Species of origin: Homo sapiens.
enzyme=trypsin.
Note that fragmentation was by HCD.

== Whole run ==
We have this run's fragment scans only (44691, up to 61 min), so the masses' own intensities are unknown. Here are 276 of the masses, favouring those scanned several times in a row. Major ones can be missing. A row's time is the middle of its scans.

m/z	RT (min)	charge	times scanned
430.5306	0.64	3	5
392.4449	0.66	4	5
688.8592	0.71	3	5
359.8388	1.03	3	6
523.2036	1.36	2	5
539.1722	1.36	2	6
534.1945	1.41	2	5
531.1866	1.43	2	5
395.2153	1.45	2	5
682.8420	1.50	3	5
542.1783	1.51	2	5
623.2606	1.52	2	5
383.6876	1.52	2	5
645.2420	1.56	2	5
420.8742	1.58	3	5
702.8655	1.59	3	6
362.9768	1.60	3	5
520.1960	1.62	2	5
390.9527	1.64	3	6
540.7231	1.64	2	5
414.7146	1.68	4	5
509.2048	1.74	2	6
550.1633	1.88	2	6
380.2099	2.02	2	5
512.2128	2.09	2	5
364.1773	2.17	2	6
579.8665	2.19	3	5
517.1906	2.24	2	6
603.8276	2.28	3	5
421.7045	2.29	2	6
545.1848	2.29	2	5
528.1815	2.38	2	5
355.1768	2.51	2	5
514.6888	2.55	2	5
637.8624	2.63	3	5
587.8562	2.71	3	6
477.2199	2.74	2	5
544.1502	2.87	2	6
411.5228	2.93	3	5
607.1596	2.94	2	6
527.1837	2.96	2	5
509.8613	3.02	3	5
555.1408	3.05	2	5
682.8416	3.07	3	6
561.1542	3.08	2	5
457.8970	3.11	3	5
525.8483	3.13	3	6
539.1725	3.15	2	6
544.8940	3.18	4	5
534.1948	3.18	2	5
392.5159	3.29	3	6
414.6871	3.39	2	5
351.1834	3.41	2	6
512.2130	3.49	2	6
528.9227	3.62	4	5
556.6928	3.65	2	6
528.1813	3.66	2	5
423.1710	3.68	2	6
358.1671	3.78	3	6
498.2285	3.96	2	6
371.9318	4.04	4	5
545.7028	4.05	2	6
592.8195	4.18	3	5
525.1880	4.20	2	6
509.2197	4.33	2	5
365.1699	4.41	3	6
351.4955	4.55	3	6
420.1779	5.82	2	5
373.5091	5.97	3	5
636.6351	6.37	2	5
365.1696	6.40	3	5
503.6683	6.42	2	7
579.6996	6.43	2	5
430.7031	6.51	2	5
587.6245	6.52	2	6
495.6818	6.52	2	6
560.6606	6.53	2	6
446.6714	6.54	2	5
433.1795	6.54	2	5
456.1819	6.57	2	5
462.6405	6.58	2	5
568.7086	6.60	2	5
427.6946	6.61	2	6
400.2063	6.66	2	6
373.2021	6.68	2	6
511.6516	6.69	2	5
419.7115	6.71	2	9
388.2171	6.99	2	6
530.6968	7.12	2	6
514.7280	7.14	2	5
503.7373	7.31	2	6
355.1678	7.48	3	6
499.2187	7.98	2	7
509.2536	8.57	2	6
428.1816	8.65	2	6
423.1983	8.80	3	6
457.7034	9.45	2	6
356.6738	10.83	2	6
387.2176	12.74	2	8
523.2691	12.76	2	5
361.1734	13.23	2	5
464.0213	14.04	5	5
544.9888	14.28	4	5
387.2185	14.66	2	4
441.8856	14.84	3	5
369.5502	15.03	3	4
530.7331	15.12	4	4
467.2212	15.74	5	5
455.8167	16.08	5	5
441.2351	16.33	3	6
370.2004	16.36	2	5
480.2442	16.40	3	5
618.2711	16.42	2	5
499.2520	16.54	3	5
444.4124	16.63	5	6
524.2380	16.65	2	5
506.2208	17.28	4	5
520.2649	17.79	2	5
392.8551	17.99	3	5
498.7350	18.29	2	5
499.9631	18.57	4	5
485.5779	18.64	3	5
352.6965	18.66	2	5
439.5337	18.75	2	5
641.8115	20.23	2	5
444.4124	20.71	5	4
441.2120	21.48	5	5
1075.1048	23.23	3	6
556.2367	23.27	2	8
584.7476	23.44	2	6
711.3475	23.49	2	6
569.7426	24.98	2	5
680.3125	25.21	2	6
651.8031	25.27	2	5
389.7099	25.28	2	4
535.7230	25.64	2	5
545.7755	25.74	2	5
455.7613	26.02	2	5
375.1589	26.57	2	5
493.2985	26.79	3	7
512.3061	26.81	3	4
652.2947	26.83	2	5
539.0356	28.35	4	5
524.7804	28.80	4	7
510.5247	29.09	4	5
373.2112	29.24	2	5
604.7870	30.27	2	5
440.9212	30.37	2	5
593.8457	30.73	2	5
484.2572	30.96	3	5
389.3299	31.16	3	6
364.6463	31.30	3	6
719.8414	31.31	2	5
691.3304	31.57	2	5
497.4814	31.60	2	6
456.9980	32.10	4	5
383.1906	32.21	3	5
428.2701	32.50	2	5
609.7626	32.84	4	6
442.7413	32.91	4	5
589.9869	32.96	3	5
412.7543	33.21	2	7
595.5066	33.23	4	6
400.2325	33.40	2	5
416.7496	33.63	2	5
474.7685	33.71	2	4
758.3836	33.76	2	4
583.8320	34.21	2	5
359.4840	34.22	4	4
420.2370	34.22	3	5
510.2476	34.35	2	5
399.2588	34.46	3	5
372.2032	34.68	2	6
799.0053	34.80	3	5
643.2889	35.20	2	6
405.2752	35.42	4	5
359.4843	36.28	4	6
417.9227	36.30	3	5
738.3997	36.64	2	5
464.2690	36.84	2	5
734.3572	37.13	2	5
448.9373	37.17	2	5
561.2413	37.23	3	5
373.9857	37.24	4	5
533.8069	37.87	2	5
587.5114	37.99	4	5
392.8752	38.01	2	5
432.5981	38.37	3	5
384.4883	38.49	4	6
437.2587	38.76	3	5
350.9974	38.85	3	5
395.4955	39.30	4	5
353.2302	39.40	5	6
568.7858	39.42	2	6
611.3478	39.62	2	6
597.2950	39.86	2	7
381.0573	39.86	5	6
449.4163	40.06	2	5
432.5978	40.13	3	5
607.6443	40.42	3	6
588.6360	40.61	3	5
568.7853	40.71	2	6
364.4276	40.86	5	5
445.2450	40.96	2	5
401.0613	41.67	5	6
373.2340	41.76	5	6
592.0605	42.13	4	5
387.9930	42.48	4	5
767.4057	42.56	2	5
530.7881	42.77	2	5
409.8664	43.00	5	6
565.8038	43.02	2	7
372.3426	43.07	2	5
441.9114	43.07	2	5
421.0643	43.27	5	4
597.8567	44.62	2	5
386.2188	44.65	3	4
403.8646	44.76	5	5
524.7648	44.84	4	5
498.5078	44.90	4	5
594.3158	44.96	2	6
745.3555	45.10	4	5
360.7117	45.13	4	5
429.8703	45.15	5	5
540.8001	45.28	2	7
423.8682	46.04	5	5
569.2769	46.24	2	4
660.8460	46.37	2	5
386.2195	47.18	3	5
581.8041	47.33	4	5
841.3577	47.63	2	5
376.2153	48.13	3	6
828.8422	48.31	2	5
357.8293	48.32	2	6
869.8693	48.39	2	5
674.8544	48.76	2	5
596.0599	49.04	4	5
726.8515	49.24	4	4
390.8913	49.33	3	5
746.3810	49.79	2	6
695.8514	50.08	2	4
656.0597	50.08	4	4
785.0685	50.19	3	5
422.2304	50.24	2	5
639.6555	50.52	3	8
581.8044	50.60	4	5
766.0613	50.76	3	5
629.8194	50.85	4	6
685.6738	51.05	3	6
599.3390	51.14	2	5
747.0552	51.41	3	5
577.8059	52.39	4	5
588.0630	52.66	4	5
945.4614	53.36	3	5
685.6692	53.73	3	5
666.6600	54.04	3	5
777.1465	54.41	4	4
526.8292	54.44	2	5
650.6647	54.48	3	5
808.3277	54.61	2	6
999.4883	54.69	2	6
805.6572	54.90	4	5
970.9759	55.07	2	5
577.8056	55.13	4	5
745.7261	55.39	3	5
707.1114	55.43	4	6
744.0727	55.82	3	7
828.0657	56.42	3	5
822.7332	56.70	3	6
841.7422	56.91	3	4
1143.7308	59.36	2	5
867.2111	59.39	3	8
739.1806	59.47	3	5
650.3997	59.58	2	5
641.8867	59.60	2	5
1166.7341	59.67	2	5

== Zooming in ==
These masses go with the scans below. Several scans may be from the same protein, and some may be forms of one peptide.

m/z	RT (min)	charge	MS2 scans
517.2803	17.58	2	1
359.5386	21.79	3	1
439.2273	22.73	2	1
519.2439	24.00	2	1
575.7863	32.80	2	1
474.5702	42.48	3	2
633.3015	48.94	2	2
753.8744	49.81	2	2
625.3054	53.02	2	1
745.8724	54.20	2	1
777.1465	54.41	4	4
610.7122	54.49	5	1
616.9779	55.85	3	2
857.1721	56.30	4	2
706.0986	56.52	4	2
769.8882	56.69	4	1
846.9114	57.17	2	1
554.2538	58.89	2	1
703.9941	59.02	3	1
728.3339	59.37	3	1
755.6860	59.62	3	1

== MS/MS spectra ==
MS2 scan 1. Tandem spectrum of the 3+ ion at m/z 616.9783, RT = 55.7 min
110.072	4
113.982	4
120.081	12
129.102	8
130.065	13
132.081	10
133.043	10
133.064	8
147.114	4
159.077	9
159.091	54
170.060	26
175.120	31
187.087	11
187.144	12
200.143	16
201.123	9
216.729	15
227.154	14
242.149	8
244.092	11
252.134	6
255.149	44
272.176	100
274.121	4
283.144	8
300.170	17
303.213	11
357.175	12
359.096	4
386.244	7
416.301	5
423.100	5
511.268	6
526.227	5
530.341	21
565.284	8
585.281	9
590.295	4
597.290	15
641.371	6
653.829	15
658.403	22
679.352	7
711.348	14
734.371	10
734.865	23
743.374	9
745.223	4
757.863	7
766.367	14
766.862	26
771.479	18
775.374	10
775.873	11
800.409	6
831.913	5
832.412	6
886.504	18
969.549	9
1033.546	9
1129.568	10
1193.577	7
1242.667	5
Peak labels: 133.043 [immonium C(cam)], 159.091 [immonium W], 175.120 [y1], 200.143 [y3-17^2], 242.149 [internal IQ], 244.092 [internal QD], 272.176 [a2], 274.121 [internal LC[Carbamidomethyl]], 300.170 [b2], 303.213 [y2], 357.175 [internal IQD], 386.244 [y6^2], 416.301 [y3], 423.100 [internal C[Carbamidomethyl]M[Oxidation]D], 526.227 [b4-17], 530.341 [y4], 597.290 [y9^2], 641.371 [y5-17], 653.829 [y10^2], 658.403 [y5], 711.348 [y11^2], 743.374 [y12-64^2], 766.367 [y12-18^2], 766.862 [y12-17^2], 771.479 [y6], 775.374 [y12^2], 775.873 [y12^2+i], 831.913 [y13^2], 832.412 [y13^2+i], 886.504 [y7], 969.549 [y8-64], 1033.546 [y8], 1129.568 [y9-64], 1193.577 [y9], 1242.667 [y10-64]
Best match: WIQDLC[Carbamidomethyl]M[Oxidation]DLQNLKR
ID confidence: almost certain, 99%
Other possibilities: n/a

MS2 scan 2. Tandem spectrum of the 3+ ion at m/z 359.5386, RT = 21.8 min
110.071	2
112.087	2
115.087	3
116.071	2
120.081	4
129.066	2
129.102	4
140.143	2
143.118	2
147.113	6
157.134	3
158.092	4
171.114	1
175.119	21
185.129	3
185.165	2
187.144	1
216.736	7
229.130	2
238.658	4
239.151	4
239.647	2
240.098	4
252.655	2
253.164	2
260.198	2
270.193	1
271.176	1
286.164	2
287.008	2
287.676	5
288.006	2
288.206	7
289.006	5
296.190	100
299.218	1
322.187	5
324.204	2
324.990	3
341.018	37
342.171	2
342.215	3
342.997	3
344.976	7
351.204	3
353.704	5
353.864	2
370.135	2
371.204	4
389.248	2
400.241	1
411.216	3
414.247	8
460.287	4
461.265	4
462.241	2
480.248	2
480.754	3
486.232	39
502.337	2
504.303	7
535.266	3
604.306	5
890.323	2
Peak labels: 112.087 [immonium R-17], 120.081 [b2-17^2], 158.092 [y1-17], 175.119 [y1], 239.151 [b2-17], 239.647 [y3^2], 270.193 [internal LR], 287.676 [y4-17^2], 296.190 [y4^2], 322.187 [y2], 353.704 [y5^2], 353.864 [prec-17^3], 371.204 [b3], 411.216 [y6^2], 461.265 [y3-17], 480.754 [y7-17^2], 486.232 [b4]
Best match: VRDDLRFR
ID confidence: almost certain, 99%
Other possibilities: n/a

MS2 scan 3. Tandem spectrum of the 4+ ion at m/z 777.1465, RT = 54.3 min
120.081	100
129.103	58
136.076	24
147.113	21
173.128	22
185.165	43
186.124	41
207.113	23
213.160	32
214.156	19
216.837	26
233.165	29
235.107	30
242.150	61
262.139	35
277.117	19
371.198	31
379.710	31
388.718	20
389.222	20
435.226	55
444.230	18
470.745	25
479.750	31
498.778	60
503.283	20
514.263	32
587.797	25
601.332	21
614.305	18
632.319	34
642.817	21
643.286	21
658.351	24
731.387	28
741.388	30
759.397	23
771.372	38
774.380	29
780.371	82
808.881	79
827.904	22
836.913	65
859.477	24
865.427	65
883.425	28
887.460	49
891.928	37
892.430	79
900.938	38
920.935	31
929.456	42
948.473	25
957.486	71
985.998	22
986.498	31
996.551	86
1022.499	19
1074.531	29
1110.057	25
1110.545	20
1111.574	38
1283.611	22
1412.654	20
Peak labels: 120.081 [immonium F], 129.103 [y1-18], 147.113 [y1], 186.124 [a2], 207.113 [internal SF-28], 214.156 [internal LQ-28], 235.107 [internal SF], 242.150 [internal LQ], 262.139 [y2], 277.117 [internal FE], 371.198 [y9^3], 435.226 [b9-18^2], 444.230 [b9^2], 470.745 [b10-18^2], 479.750 [b10^2], 498.778 [y8^2], 503.283 [y4], 514.263 [b11-18^2], 587.797 [b12-18^2], 601.332 [b6], 614.305 [y5-18], 632.319 [y5], 658.351 [b7], 731.387 [y6], 741.388 [b8-18], 759.397 [b8], 771.372 [y13-18^2], 780.371 [y13^2], 827.904 [y14-18^2], 836.913 [y14^2], 859.477 [y7], 887.460 [b9], 891.928 [y15-18^2], 892.430 [y15-17^2], 900.938 [y15^2], 948.473 [y16-18^2], 957.486 [y16^2], 996.551 [y8], 1022.499 [y17-17^2], 1074.531 [y18^2], 1110.057 [y19^2], 1111.574 [y9], 1283.611 [y11], 1412.654 [y12]
Best match: [Carbamidomethyl]-GVKGTTGTQASFLQLFEGDDHKVEQLDK
ID confidence: about even, 50%
Other possibilities: GVK[Carbamidomethyl]GTTGTQASFLQLFEGDDHKVEQLDK [less likely, 20%]

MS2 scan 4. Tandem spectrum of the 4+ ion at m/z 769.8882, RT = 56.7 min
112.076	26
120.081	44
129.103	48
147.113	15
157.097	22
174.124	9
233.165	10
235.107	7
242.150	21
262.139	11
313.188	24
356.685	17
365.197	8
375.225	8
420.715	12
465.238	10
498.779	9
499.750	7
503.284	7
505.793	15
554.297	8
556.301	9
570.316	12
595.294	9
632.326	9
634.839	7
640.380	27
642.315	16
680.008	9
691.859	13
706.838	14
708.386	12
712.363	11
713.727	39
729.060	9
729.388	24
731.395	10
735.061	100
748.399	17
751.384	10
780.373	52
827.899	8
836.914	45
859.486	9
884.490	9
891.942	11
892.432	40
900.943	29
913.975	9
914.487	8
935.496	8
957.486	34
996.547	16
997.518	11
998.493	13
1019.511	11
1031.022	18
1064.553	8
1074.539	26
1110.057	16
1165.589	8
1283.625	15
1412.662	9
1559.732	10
Peak labels: 120.081 [immonium F], 129.103 [a2], 147.113 [y1], 157.097 [b2], 235.107 [internal SF], 242.150 [internal LQ], 262.139 [y2], 313.188 [b3], 356.685 [b8-18^2], 375.225 [y3], 420.715 [b9-18^2], 465.238 [b10^2], 498.779 [y8^2], 499.750 [b11-18^2], 503.284 [y4], 554.297 [b6-18], 632.326 [y5], 642.315 [y11^2], 706.838 [y12^2], 712.363 [b8-18], 731.395 [y6], 780.373 [y13^2], 836.914 [y14^2], 859.486 [y7], 891.942 [y15-18^2], 892.432 [y15-17^2], 900.943 [y15^2], 957.486 [y16^2], 996.547 [y8], 998.493 [b11-18], 1031.022 [y17^2], 1074.539 [y18^2], 1110.057 [y19^2], 1283.625 [y11], 1412.662 [y12], 1559.732 [y13]
Best match: GVK[Formyl]GTTGTQASFLQLFEGDDHKVEQLDK
ID confidence: highly likely, 90%
Other possibilities: n/a

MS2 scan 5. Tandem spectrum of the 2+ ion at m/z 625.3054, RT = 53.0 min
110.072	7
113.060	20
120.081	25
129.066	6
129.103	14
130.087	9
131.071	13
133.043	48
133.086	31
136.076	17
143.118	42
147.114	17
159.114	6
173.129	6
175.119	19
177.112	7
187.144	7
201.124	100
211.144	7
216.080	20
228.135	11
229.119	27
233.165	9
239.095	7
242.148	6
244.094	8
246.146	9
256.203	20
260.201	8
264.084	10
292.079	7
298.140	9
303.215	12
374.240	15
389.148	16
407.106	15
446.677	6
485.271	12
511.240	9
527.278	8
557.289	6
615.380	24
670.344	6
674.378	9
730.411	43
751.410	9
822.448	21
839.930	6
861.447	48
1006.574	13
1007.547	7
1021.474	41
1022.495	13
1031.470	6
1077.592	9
Peak labels: 129.103 [y1-18], 130.087 [y1-17], 133.043 [immonium C(cam)], 147.114 [y1], 201.124 [a2], 228.135 [internal NL], 229.119 [b2], 242.148 [internal LQ], 260.201 [y2], 264.084 [internal C[Carbamidomethyl]M-28], 292.079 [internal C[Carbamidomethyl]M], 374.240 [y3], 389.148 [b3], 407.106 [internal C[Carbamidomethyl]MD], 485.271 [y4-17], 511.240 [y8^2], 615.380 [y5], 730.411 [y6], 861.447 [y7], 1021.474 [y8]
Best match: DLC[Carbamidomethyl]MDLQNLK
ID confidence: almost certain, 99%
Other possibilities: n/a

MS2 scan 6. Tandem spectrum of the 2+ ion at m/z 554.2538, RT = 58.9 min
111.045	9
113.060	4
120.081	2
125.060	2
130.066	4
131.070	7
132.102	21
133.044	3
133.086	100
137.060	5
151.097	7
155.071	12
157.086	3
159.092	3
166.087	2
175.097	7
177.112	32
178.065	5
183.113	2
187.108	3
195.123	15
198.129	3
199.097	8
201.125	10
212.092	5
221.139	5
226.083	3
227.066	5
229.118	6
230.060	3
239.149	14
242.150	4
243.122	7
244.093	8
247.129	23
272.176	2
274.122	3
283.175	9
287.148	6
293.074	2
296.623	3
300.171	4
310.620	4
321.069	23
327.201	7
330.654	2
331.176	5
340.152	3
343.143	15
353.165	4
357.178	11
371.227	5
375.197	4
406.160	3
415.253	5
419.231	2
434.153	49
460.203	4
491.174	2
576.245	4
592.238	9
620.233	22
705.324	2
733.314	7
Peak labels: 132.102 [y1], 133.044 [a1], 159.092 [immonium W], 229.118 [y2-18], 247.129 [y2], 293.074 [a2], 321.069 [b2], 357.178 [y3-18], 406.160 [a3], 434.153 [b3], 460.203 [internal C[Carbamidomethyl]LW], 592.238 [a4], 620.233 [b4], 705.324 [a5], 733.314 [b5]
Best match: C[Carbamidomethyl]C[Carbamidomethyl]LWIQDL
ID confidence: almost certain, 99%
Other possibilities: n/a

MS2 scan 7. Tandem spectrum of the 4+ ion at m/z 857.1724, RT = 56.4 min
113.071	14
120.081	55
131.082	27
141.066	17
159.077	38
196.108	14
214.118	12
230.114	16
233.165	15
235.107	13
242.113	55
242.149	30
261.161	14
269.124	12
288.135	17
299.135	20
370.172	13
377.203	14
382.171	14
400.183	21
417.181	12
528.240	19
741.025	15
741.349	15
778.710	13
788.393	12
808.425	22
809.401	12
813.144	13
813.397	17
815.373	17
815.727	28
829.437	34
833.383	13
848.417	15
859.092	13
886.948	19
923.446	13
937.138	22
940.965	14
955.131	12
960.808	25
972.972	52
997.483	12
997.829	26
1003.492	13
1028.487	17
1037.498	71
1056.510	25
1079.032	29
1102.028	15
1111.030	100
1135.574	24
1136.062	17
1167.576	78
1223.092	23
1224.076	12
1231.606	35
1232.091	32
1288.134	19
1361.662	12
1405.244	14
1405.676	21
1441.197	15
Peak labels: 120.081 [immonium F], 131.082 [a2], 141.066 [b2-18], 159.077 [b2], 230.114 [internal TQ], 233.165 [internal FL-28], 235.107 [internal SF], 242.113 [b3-18], 242.149 [internal LQ], 261.161 [internal FL], 299.135 [b4-18], 377.203 [y3], 400.183 [b5-18], 528.240 [b6-18], 741.025 [y18^3], 778.710 [y19^3], 808.425 [y6], 829.437 [y13^2], 833.383 [b9-18], 859.092 [y21^3], 886.948 [y14^2], 923.446 [y7], 937.138 [y23^3], 960.808 [y24^3], 972.972 [y16^2], 1003.492 [y25^3], 1028.487 [y17-18^2], 1037.498 [y17^2], 1079.032 [y18-64^2], 1102.028 [y18-18^2], 1111.030 [y18^2], 1135.574 [y19-64^2], 1167.576 [y19^2], 1223.092 [y20-17^2], 1231.606 [y20^2], 1288.134 [y21^2], 1361.662 [y22^2]
Best match: GTTGTQASFLQLFEGDDHKVEQLDK[Carbamidomethyl]M[Oxidation]VTEK
ID confidence: about even, 60%
Other possibilities: n/a

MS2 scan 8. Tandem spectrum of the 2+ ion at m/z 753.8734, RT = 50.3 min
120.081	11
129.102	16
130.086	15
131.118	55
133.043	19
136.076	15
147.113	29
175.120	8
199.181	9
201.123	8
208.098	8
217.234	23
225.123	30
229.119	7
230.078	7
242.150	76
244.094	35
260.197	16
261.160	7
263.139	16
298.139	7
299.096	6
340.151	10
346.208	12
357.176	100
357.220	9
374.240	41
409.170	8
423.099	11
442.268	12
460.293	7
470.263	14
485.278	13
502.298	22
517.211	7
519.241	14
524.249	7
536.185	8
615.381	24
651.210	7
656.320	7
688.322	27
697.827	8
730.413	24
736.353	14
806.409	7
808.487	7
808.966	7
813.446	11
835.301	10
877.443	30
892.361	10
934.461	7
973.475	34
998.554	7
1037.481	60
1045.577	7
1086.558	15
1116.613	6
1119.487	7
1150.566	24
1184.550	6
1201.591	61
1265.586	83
Compared with scan 5, this peptide measures about 257.14 Da heavier. Recurring here: that scan's y1, y2, y3, y5 and y6.
Peak labels: 129.102 [y1-18], 130.086 [y1-17], 133.043 [immonium C(cam)], 147.113 [y1], 201.123 [internal DL-28], 225.123 [b2-17], 229.119 [internal DL], 242.150 [b2], 244.094 [internal QD], 260.197 [y2], 340.151 [b3-17], 357.176 [b3], 374.240 [y3], 423.099 [internal C[Carbamidomethyl]M[Oxidation]D], 442.268 [a4], 470.263 [b4], 485.278 [y4-17], 502.298 [y4], 517.211 [internal QDLC[Carbamidomethyl]], 519.241 [y8^2], 536.185 [internal DLC[Carbamidomethyl]M[Oxidation]], 615.381 [y5], 688.322 [y11-18^2], 730.413 [y6], 813.446 [y7-64], 877.443 [y7], 892.361 [b7], 973.475 [y8-64], 1037.481 [y8], 1086.558 [y9-64], 1150.566 [y9], 1201.591 [y10-64], 1265.586 [y10]
Best match: IQDLC[Carbamidomethyl]M[Oxidation]DLQNLK
ID confidence: almost certain, 99%
Other possibilities: n/a

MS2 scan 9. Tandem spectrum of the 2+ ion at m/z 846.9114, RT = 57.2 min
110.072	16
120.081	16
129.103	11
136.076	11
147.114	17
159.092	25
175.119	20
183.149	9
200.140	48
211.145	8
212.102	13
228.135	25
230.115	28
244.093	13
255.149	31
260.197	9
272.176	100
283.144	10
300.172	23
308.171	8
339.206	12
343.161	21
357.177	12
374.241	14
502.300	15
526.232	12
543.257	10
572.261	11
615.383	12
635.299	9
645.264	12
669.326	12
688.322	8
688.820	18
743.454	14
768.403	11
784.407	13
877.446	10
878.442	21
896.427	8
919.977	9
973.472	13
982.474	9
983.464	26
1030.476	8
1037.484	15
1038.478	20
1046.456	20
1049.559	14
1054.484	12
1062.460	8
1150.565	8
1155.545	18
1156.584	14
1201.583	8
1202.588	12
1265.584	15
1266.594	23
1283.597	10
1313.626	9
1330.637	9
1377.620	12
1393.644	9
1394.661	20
Against scan 1, this peptide measures about 156.10 Da lighter. Shared peaks include scan 1's b2. Moved by the same mass: that scan's y2 to 147.114 (y1 here), y3 to 260.197 (y2 here), y4 to 374.241 (y3 here), y5 to 502.300 (y4 here), y6 to 615.383 (y5 here).
Peak labels: 129.103 [y1-18], 147.114 [y1], 159.092 [immonium W], 260.197 [y2], 272.176 [a2], 300.172 [b2], 357.177 [internal IQD], 374.241 [y3], 502.300 [y4], 526.232 [b4-17], 543.257 [b4], 615.383 [y5], 688.322 [y11-18^2], 688.820 [y11-17^2], 877.446 [y7], 1037.484 [y8], 1150.565 [y9], 1201.583 [y10-64], 1202.588 [y10-64+i], 1265.584 [y10], 1266.594 [y10+i], 1393.644 [y11]
Best match: WIQDLC[Carbamidomethyl]M[Oxidation]DLQNLK
ID confidence: almost certain, 99%
Other possibilities: n/a

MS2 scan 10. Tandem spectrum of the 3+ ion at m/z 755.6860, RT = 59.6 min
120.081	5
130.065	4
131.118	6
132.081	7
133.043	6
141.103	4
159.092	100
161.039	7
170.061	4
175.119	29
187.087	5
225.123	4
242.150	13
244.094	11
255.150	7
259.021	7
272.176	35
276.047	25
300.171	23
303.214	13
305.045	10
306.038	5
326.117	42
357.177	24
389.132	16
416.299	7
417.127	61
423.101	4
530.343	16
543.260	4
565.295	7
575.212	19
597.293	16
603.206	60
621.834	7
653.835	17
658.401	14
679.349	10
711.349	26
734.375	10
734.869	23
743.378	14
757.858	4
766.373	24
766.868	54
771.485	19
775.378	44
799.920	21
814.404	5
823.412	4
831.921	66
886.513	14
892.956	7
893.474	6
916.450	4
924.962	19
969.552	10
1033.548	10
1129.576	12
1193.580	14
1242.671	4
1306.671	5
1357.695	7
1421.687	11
Peak labels: no assignments
Best match: unassigned

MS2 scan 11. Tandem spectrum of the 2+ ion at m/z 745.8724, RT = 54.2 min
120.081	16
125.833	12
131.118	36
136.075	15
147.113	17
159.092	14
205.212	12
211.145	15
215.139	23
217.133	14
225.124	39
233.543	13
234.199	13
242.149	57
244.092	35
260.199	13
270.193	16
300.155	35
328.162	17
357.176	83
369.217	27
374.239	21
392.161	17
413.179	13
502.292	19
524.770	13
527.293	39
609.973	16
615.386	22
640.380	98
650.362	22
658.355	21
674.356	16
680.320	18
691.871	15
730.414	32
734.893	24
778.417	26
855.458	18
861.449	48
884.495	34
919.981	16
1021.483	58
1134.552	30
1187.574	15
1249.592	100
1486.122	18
Against scan 8, this peptide measures about 16.00 Da lighter. Shared peaks include scan 8's b2, b3, y1, y2, y3, y4, y5 and y6. Moved by the same mass: that scan's y7 to 861.449, y8 to 1021.483, y9 to 1134.552, y10 to 1249.592.
Peak labels: 147.113 [y1], 225.124 [b2-17], 242.149 [b2], 244.092 [internal QD], 260.199 [y2], 357.176 [b3], 374.239 [y3], 502.292 [y4], 615.386 [y5], 680.320 [y11-18^2], 730.414 [y6], 861.449 [y7], 1021.483 [y8], 1134.552 [y9], 1249.592 [y10]
Best match: IQDLC[Carbamidomethyl]MDLQNLK
ID confidence: almost certain, 99%
Other possibilities: n/a

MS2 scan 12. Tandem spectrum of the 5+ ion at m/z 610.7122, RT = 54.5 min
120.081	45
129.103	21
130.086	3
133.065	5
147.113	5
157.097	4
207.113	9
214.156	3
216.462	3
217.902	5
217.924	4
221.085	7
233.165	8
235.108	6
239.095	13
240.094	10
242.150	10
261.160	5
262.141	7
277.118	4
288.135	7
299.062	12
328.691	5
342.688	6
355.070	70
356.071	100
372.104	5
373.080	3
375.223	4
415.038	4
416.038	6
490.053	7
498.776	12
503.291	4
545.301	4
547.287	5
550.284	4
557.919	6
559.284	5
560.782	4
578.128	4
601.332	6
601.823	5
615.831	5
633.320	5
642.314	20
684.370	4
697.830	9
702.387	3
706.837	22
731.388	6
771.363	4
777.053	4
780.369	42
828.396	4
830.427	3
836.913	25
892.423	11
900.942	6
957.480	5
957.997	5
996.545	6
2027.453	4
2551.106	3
Peak labels: 120.081 [immonium F], 129.103 [a2], 130.086 [y1-17], 147.113 [y1], 157.097 [b2], 207.113 [internal SF-28], 214.156 [internal LQ-28], 233.165 [internal FL-28], 235.108 [internal SF], 242.150 [internal LQ], 261.160 [internal FL], 262.141 [y2], 277.118 [internal FE], 342.688 [b8-18^2], 375.223 [y3], 498.776 [y8^2], 547.287 [y9-18^2], 559.284 [b12-18^2], 601.332 [b7], 615.831 [b13-18^2], 642.314 [y11^2], 684.370 [b8-18], 697.830 [y12-18^2], 702.387 [b8], 706.837 [y12^2], 731.388 [y6], 771.363 [y13-18^2], 780.369 [y13^2], 828.396 [y14-17^2], 830.427 [b9], 836.913 [y14^2], 892.423 [y15-17^2], 900.942 [y15^2], 957.480 [y16^2], 996.545 [y8]
Best match: GVKGTTGTQASFLQLFEGDDHKVEQLDK via the M+1 peak
ID confidence: highly likely, 95%
Other possibilities: n/a

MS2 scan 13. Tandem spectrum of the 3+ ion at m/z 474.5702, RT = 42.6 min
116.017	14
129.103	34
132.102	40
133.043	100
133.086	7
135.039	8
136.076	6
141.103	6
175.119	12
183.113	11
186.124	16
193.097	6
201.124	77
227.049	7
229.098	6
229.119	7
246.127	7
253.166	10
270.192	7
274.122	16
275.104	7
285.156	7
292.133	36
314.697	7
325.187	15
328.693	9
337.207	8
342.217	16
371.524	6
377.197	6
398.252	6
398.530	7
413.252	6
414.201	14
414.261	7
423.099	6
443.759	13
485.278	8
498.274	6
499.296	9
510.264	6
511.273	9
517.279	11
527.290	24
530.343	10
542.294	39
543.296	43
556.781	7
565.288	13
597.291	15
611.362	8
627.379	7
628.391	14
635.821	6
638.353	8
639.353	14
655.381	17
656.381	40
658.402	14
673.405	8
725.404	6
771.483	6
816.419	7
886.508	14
Relative to scan 1, this peptide measures about 427.22 Da lighter. Shared peaks include scan 1's y1, y4, y5, y6, y7 and y9^2.
Peak labels: 133.043 [immonium C(cam)], 175.119 [y1], 201.124 [a2], 229.119 [b2], 398.530 [y9^3], 443.759 [y7^2], 485.278 [y8-64^2], 517.279 [y8^2], 530.343 [y4], 597.291 [y9^2], 658.402 [y5], 771.483 [y6], 886.508 [y7]
Best match: DLC[Carbamidomethyl]M[Oxidation]DLQNLKR
ID confidence: highly likely, 95%
Other possibilities: n/a

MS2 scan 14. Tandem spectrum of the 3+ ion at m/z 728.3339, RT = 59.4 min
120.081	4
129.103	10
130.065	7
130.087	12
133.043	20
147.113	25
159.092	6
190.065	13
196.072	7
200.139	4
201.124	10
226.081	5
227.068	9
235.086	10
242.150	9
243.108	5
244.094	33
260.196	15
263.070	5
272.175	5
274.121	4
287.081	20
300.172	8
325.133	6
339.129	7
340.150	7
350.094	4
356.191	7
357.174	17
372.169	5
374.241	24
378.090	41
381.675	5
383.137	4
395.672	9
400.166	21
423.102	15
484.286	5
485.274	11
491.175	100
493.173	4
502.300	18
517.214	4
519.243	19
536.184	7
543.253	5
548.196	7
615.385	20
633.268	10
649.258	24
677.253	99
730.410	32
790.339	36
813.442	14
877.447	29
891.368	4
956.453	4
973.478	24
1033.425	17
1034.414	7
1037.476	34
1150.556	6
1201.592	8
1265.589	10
Against scan 9, the neutral mass is about 490.17 Da heavier. Shared peaks include that scan's y2, y3, y4, y5, y7, y8, y9 and y10. Shifted by that mass: that scan's b2 to 790.339 (b5 here), b4 to 1033.425 (b7 here).
Peak labels: 129.103 [y1-18], 130.087 [y1-17], 133.043 [immonium C(cam)], 147.113 [y1], 159.092 [immonium W], 190.065 [a1], 242.150 [internal IQ], 243.108 [internal QN], 244.094 [internal QD], 260.196 [y2], 263.070 [internal M[Oxidation]D], 272.175 [internal LW-28], 274.121 [internal C[Carbamidomethyl]L], 300.172 [internal LW], 350.094 [a2], 356.191 [internal LQN], 357.174 [internal IQD], 374.241 [y3], 378.090 [b2], 423.102 [internal C[Carbamidomethyl]M[Oxidation]D], 484.286 [y4-18], 485.274 [y4-17], 491.175 [b3], 502.300 [y4], 519.243 [y8^2], 536.184 [internal DLC[Carbamidomethyl]M[Oxidation]], 543.253 [internal WIQD], 615.385 [y5], 649.258 [a4], 677.253 [b4], 730.410 [y6], 790.339 [b5], 877.447 [y7], 973.478 [y8-64], 1033.425 [b7], 1037.476 [y8], 1150.556 [y9], 1201.592 [y10-64], 1265.589 [y10]
Best match: [Carbamidomethyl]-C[Carbamidomethyl]C[Carbamidomethyl]LWIQDLC[Carbamidomethyl]M[Oxidation]DLQNLK
ID confidence: highly likely, 90%
Other possibilities: n/a

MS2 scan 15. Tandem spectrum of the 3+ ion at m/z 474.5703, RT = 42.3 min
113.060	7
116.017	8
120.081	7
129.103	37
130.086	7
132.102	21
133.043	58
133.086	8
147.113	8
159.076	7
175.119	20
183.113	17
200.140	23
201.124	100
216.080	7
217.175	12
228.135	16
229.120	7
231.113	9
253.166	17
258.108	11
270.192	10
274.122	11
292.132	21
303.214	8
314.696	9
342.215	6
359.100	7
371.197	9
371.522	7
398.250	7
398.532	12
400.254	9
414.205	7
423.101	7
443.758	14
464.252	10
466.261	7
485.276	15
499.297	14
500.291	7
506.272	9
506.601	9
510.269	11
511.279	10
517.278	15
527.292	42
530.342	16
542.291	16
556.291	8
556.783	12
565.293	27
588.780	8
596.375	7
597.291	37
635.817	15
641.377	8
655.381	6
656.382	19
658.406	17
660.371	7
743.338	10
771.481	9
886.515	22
Same precursor as scan 13 and at about the same time. The peaks in common include that scan's y4, y5, y6, y7, y7^2, y8^2, y9^2 and y9^3.
Peak labels: 133.043 [immonium C(cam)], 175.119 [y1], 200.140 [y3-17^2], 201.124 [a2], 229.120 [b2], 303.214 [y2], 398.532 [y9^3], 423.101 [internal C[Carbamidomethyl]M[Oxidation]D], 443.758 [y7^2], 485.276 [y8-64^2], 517.278 [y8^2], 530.342 [y4], 565.293 [y9-64^2], 588.780 [y9-17^2], 597.291 [y9^2], 641.377 [y5-17], 658.406 [y5], 771.481 [y6], 886.515 [y7]
Best match: DLC[Carbamidomethyl]M[Oxidation]DLQNLKR
ID confidence: almost certain, 99%
Other possibilities: n/a

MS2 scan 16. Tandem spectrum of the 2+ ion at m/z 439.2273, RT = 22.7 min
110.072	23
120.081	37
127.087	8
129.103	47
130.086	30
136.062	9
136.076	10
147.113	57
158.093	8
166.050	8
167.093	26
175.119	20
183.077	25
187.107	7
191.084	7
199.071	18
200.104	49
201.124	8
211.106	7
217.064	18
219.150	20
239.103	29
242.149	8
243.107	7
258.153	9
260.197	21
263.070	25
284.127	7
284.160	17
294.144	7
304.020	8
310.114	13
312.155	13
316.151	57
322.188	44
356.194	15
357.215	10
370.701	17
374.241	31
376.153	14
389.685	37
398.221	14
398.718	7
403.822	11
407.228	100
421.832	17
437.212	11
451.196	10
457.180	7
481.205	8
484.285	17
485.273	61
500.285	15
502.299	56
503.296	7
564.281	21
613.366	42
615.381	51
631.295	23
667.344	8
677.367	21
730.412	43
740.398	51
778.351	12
Relative to scan 8, the neutral mass is about 629.29 Da lighter. Shared peaks include that scan's y1, y2, y3, y4, y5 and y6. Moved by the same mass: that scan's b7 to 263.070 (b2 here).
Peak labels: 129.103 [y1-18], 130.086 [y1-17], 147.113 [y1], 199.071 [b2-64], 260.197 [y2], 263.070 [b2], 312.155 [b3-64], 356.194 [internal LQN], 357.215 [y3-17], 374.241 [y3], 376.153 [b3], 407.228 [prec-64^2], 484.285 [y4-18], 485.273 [y4-17], 502.299 [y4], 615.381 [y5], 667.344 [b6-64], 730.412 [y6]
Best match: M[Oxidation]DLQNLK
ID confidence: almost certain, 99%
Other possibilities: n/a

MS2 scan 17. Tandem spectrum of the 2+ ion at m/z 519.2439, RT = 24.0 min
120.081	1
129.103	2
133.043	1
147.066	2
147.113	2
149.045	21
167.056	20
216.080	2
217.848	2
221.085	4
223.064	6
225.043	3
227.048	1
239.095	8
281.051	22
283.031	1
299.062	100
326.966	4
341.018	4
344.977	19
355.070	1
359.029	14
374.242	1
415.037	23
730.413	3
Relative to scan 16, this peptide measures about 160.03 Da heavier. The peaks in common include scan 16's y1, y3 and y6.
Peak labels: 129.103 [y1-18], 133.043 [a1], 147.113 [y1], 374.242 [y3], 730.413 [y6]
Best match: C[Carbamidomethyl]M[Oxidation]DLQNLK
ID confidence: more likely than not, 65%
Other possibilities: n/a

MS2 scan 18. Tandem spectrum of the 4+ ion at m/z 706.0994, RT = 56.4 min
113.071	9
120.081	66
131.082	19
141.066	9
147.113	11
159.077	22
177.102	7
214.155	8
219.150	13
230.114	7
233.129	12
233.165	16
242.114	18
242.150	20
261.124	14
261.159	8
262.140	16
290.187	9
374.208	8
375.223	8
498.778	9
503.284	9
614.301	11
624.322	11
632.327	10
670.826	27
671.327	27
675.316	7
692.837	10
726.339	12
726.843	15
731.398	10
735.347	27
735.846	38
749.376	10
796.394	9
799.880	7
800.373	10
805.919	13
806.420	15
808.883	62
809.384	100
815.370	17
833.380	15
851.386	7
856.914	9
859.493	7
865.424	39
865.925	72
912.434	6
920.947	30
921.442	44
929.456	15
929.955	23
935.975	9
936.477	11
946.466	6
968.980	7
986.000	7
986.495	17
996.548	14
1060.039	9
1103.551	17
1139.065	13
Peak labels: 120.081 [immonium F], 131.082 [a2], 141.066 [b2-18], 147.113 [y1], 159.077 [b2], 214.155 [internal LQ-28], 230.114 [internal TQ], 233.165 [internal FL-28], 242.114 [b3-18], 242.150 [internal LQ], 261.159 [internal FL], 262.140 [y2], 375.223 [y3], 498.778 [y8^2], 503.284 [y4], 632.327 [y5], 670.826 [y11^2], 671.327 [y11^2+i], 726.339 [y12-18^2], 726.843 [y12-17^2], 731.398 [y6], 735.347 [y12^2], 735.846 [y12^2+i], 799.880 [y13-18^2], 800.373 [y13-17^2], 808.883 [y13^2], 809.384 [y13^2+i], 833.380 [b9-18], 851.386 [b9], 856.914 [y14-17^2], 859.493 [y7], 865.424 [y14^2], 865.925 [y14^2+i], 920.947 [y15-17^2], 921.442 [y15-17^2+i], 929.456 [y15^2], 929.955 [y15^2+i], 946.466 [b10-18], 986.000 [y16^2], 996.548 [y8]
Best match: GTTGTQASFLQLFEGD[Carbamidomethyl]DHKVEQLDK
ID confidence: less likely, 35%
Other possibilities: GTTGTQASFLQLFEGDD[Carbamidomethyl]HKVEQLDK [less likely, 35%]

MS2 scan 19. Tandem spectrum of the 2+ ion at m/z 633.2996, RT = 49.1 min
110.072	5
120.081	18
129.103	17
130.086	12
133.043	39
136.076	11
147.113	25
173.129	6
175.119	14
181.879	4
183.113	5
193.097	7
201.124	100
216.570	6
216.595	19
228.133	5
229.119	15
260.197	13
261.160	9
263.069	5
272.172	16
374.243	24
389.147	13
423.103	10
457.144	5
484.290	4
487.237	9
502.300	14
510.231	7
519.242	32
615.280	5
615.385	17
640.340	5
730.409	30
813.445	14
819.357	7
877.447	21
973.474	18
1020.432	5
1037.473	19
Against scan 5, this peptide measures about 15.99 Da heavier. Shared peaks include scan 5's b2, b3, y1, y2, y3, y5 and y6. Moved by the same mass, divided by the ion's charge: scan 5's y7 to 877.447, y8 to 1037.473, y8^2 to 519.242.
Peak labels: 129.103 [y1-18], 130.086 [y1-17], 133.043 [immonium C(cam)], 147.113 [y1], 201.124 [a2], 228.133 [internal NL], 229.119 [b2], 260.197 [y2], 263.069 [internal M[Oxidation]D], 374.243 [y3], 389.147 [b3], 423.103 [internal C[Carbamidomethyl]M[Oxidation]D], 484.290 [y4-18], 502.300 [y4], 510.231 [y8-18^2], 519.242 [y8^2], 615.385 [y5], 730.409 [y6], 813.445 [y7-64], 877.447 [y7], 973.474 [y8-64], 1037.473 [y8]
Best match: DLC[Carbamidomethyl]M[Oxidation]DLQNLK
ID confidence: almost certain, 99%
Other possibilities: n/a

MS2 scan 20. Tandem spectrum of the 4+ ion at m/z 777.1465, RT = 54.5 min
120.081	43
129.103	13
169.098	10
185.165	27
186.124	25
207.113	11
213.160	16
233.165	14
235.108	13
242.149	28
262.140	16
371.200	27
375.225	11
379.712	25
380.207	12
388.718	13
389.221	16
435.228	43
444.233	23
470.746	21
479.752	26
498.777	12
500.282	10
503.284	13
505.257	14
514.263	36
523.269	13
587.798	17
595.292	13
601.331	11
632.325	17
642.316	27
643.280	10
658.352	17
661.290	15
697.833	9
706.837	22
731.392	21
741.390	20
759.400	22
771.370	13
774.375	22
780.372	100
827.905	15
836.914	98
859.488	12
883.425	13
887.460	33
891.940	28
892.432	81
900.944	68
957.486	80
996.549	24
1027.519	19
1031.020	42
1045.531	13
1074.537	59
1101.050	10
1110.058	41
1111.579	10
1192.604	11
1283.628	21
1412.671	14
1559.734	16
Peak labels: 120.081 [immonium F], 129.103 [a2], 207.113 [internal SF-28], 235.108 [internal SF], 242.149 [internal LQ], 262.140 [y2], 371.200 [y9^3], 375.225 [y3], 380.207 [b8^2], 389.221 [internal FLQ], 435.228 [b9-18^2], 444.233 [b9^2], 470.746 [b10-18^2], 479.752 [b10^2], 498.777 [y8^2], 500.282 [b5], 503.284 [y4], 514.263 [b11-18^2], 523.269 [b11^2], 587.798 [b12-18^2], 601.331 [b6], 632.325 [y5], 642.316 [y11^2], 658.352 [b7], 697.833 [y12-18^2], 706.837 [y12^2], 731.392 [y6], 741.390 [b8-18], 759.400 [b8], 771.370 [y13-18^2], 780.372 [y13^2], 827.905 [y14-18^2], 836.914 [y14^2], 859.488 [y7], 887.460 [b9], 891.940 [y15-18^2], 892.432 [y15-17^2], 900.944 [y15^2], 957.486 [y16^2], 996.549 [y8], 1027.519 [b11-18], 1031.020 [y17^2], 1045.531 [b11], 1074.537 [y18^2], 1101.050 [y19-18^2], 1110.058 [y19^2], 1111.579 [y9], 1192.604 [b12], 1283.628 [y11], 1412.671 [y12], 1559.734 [y13]
Best match: GVK[Carbamidomethyl]GTTGTQASFLQLFEGDDHKVEQLDK
ID confidence: about even, 40%
Other possibilities: [Carbamidomethyl]-GVKGTTGTQASFLQLFEGDDHKVEQLDK [less likely, 25%]

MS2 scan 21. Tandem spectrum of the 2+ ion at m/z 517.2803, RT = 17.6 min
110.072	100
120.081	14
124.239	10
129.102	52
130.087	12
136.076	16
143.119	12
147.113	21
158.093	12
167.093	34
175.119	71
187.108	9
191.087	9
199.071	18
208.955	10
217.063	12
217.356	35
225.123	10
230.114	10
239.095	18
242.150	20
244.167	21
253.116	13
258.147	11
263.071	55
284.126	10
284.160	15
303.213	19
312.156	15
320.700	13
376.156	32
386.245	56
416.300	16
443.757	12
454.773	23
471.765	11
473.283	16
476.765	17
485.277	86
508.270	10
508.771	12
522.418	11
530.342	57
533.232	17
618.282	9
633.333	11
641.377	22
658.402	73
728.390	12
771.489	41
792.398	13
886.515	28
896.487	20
Compared with scan 16, the neutral mass is about 156.11 Da heavier. Shared peaks include scan 16's b2 and b3. Moved by the same mass: that scan's y1 to 303.213 (y2 here), y2 to 416.300 (y3 here), y3 to 530.342 (y4 here), y4 to 658.402 (y5 here), y5 to 771.489 (y6 here).
Peak labels: 158.093 [y1-17], 175.119 [y1], 199.071 [b2-64], 242.150 [internal LQ], 263.071 [b2], 303.213 [y2], 312.156 [b3-64], 376.156 [b3], 386.245 [y6^2], 416.300 [y3], 443.757 [y7^2], 485.277 [prec-64^2], 508.270 [prec-18^2], 508.771 [prec-17^2], 530.342 [y4], 641.377 [y5-17], 658.402 [y5], 771.489 [y6], 886.515 [y7]
Best match: M[Oxidation]DLQNLKR
ID confidence: almost certain, 99%
Other possibilities: n/a

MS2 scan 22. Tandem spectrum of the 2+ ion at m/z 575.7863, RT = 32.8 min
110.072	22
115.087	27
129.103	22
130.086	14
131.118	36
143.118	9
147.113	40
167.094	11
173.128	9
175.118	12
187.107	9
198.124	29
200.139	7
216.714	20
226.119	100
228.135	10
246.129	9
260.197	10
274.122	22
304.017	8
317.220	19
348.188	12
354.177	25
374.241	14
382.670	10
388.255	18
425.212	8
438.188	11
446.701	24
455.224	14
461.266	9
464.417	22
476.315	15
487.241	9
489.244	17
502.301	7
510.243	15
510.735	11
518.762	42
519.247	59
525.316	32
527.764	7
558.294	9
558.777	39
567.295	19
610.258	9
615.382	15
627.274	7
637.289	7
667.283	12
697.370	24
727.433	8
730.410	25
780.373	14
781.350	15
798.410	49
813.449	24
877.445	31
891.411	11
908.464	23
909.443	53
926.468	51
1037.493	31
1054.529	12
Relative to scan 19, this peptide measures about 115.03 Da lighter. Shared peaks include scan 19's y1, y2, y3, y4, y5, y6, y7 and y8^2. Moved by the same mass: scan 19's b3 to 274.122 (b2 here).
Peak labels: 129.103 [y1-18], 130.086 [y1-17], 147.113 [y1], 246.129 [a2], 260.197 [y2], 274.122 [b2], 374.241 [y3], 487.241 [y8-64^2], 502.301 [y4], 510.243 [y8-18^2], 510.735 [y8-17^2], 519.247 [y8^2], 615.382 [y5], 730.410 [y6], 813.449 [y7-64], 877.445 [y7]
Best match: LC[Carbamidomethyl]M[Oxidation]DLQNLK
ID confidence: almost certain, 99%
Other possibilities: n/a

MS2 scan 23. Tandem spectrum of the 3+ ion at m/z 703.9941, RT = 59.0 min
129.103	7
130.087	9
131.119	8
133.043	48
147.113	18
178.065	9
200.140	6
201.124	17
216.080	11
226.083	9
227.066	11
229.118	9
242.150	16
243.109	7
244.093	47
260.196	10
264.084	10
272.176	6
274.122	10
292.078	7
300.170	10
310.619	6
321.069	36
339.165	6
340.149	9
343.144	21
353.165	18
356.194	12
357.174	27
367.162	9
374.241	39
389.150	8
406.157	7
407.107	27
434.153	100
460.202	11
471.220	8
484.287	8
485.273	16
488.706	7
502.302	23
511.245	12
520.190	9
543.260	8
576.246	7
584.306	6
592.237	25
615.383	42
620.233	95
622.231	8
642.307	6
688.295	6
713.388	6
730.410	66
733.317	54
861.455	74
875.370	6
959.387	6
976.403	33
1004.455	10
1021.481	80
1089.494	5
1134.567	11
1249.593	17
Relative to scan 14, the neutral mass is about 73.02 Da lighter. Shared peaks include that scan's y1, y2, y3, y4, y5 and y6.
Peak labels: 129.103 [y1-18], 130.087 [y1-17], 133.043 [a1], 147.113 [y1], 201.124 [internal DL-28], 229.118 [internal DL], 242.150 [internal IQ], 243.109 [internal QN], 244.093 [internal QD], 260.196 [y2], 264.084 [internal C[Carbamidomethyl]M-28], 272.176 [internal LW-28], 274.122 [internal C[Carbamidomethyl]L], 292.078 [internal C[Carbamidomethyl]M], 300.170 [internal LW], 321.069 [b2], 356.194 [internal LQN], 374.241 [y3], 389.150 [internal DLC[Carbamidomethyl]], 406.157 [a3], 407.107 [internal C[Carbamidomethyl]MD], 434.153 [b3], 460.202 [internal C[Carbamidomethyl]LW], 471.220 [internal DLQN], 484.287 [y4-18], 485.273 [y4-17], 502.302 [y4], 511.245 [y8^2], 520.190 [internal DLC[Carbamidomethyl]M], 543.260 [internal WIQD], 592.237 [a4], 615.383 [y5], 620.233 [b4], 713.388 [y6-17], 730.410 [y6], 733.317 [b5], 861.455 [y7], 976.403 [b7], 1004.455 [y8-17], 1021.481 [y8], 1089.494 [b8], 1134.567 [y9], 1249.593 [y10]
Best match: C[Carbamidomethyl]C[Carbamidomethyl]LWIQDLC[Carbamidomethyl]MDLQNLK
ID confidence: almost certain, 99%
Other possibilities: n/a

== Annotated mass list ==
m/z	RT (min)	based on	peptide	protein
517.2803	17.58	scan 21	M[Oxidation]DLQNLKR	ADSL
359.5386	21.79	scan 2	VRDDLRFR	ADSL
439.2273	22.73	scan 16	M[Oxidation]DLQNLK	ADSL
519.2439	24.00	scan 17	C[Carbamidomethyl]M[Oxidation]DLQNLK (uncertain)	ADSL, if the peptide is right
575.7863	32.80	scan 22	LC[Carbamidomethyl]M[Oxidation]DLQNLK	ADSL
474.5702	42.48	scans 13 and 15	DLC[Carbamidomethyl]M[Oxidation]DLQNLKR	ADSL
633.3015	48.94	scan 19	DLC[Carbamidomethyl]M[Oxidation]DLQNLK	ADSL
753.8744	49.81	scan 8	IQDLC[Carbamidomethyl]M[Oxidation]DLQNLK	ADSL
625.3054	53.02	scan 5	DLC[Carbamidomethyl]MDLQNLK	ADSL
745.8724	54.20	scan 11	IQDLC[Carbamidomethyl]MDLQNLK	ADSL
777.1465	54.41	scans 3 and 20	[Carbamidomethyl]-GVKGTTGTQASFLQLFEGDDHKVEQLDK (only a guess)	ADSL, if the peptide is right
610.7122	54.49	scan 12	GVKGTTGTQASFLQLFEGDDHKVEQLDK via the M+1 peak	ADSL
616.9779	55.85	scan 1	WIQDLC[Carbamidomethyl]M[Oxidation]DLQNLKR	ADSL
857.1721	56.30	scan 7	GTTGTQASFLQLFEGDDHKVEQLDK[Carbamidomethyl]M[Oxidation]VTEK (uncertain)	ADSL, if the peptide is right
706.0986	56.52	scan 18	GTTGTQASFLQLFEGD[Carbamidomethyl]DHKVEQLDK (only a guess)	ADSL, if the peptide is right
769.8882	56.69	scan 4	GVK[Formyl]GTTGTQASFLQLFEGDDHKVEQLDK	ADSL
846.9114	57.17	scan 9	WIQDLC[Carbamidomethyl]M[Oxidation]DLQNLK	ADSL
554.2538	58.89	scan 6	C[Carbamidomethyl]C[Carbamidomethyl]LWIQDL	ADSL
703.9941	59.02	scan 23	C[Carbamidomethyl]C[Carbamidomethyl]LWIQDLC[Carbamidomethyl]MDLQNLK	ADSL
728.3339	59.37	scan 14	[Carbamidomethyl]-C[Carbamidomethyl]C[Carbamidomethyl]LWIQDLC[Carbamidomethyl]M[Oxidation]DLQNLK	ADSL
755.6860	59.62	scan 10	unknown	-

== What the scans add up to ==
- Scans 1, 2, 4, 5, 6, 8, 9, 11, 12, 13, 14, 15, 16, 19, 21, 22 and 23: 12 peptides of Adenylosuccinate lyase (ADSL, P30566). These scans cover residues 172-224 of its 484 residues. Scans 3, 7, 17, 18 and 20 may belong here too.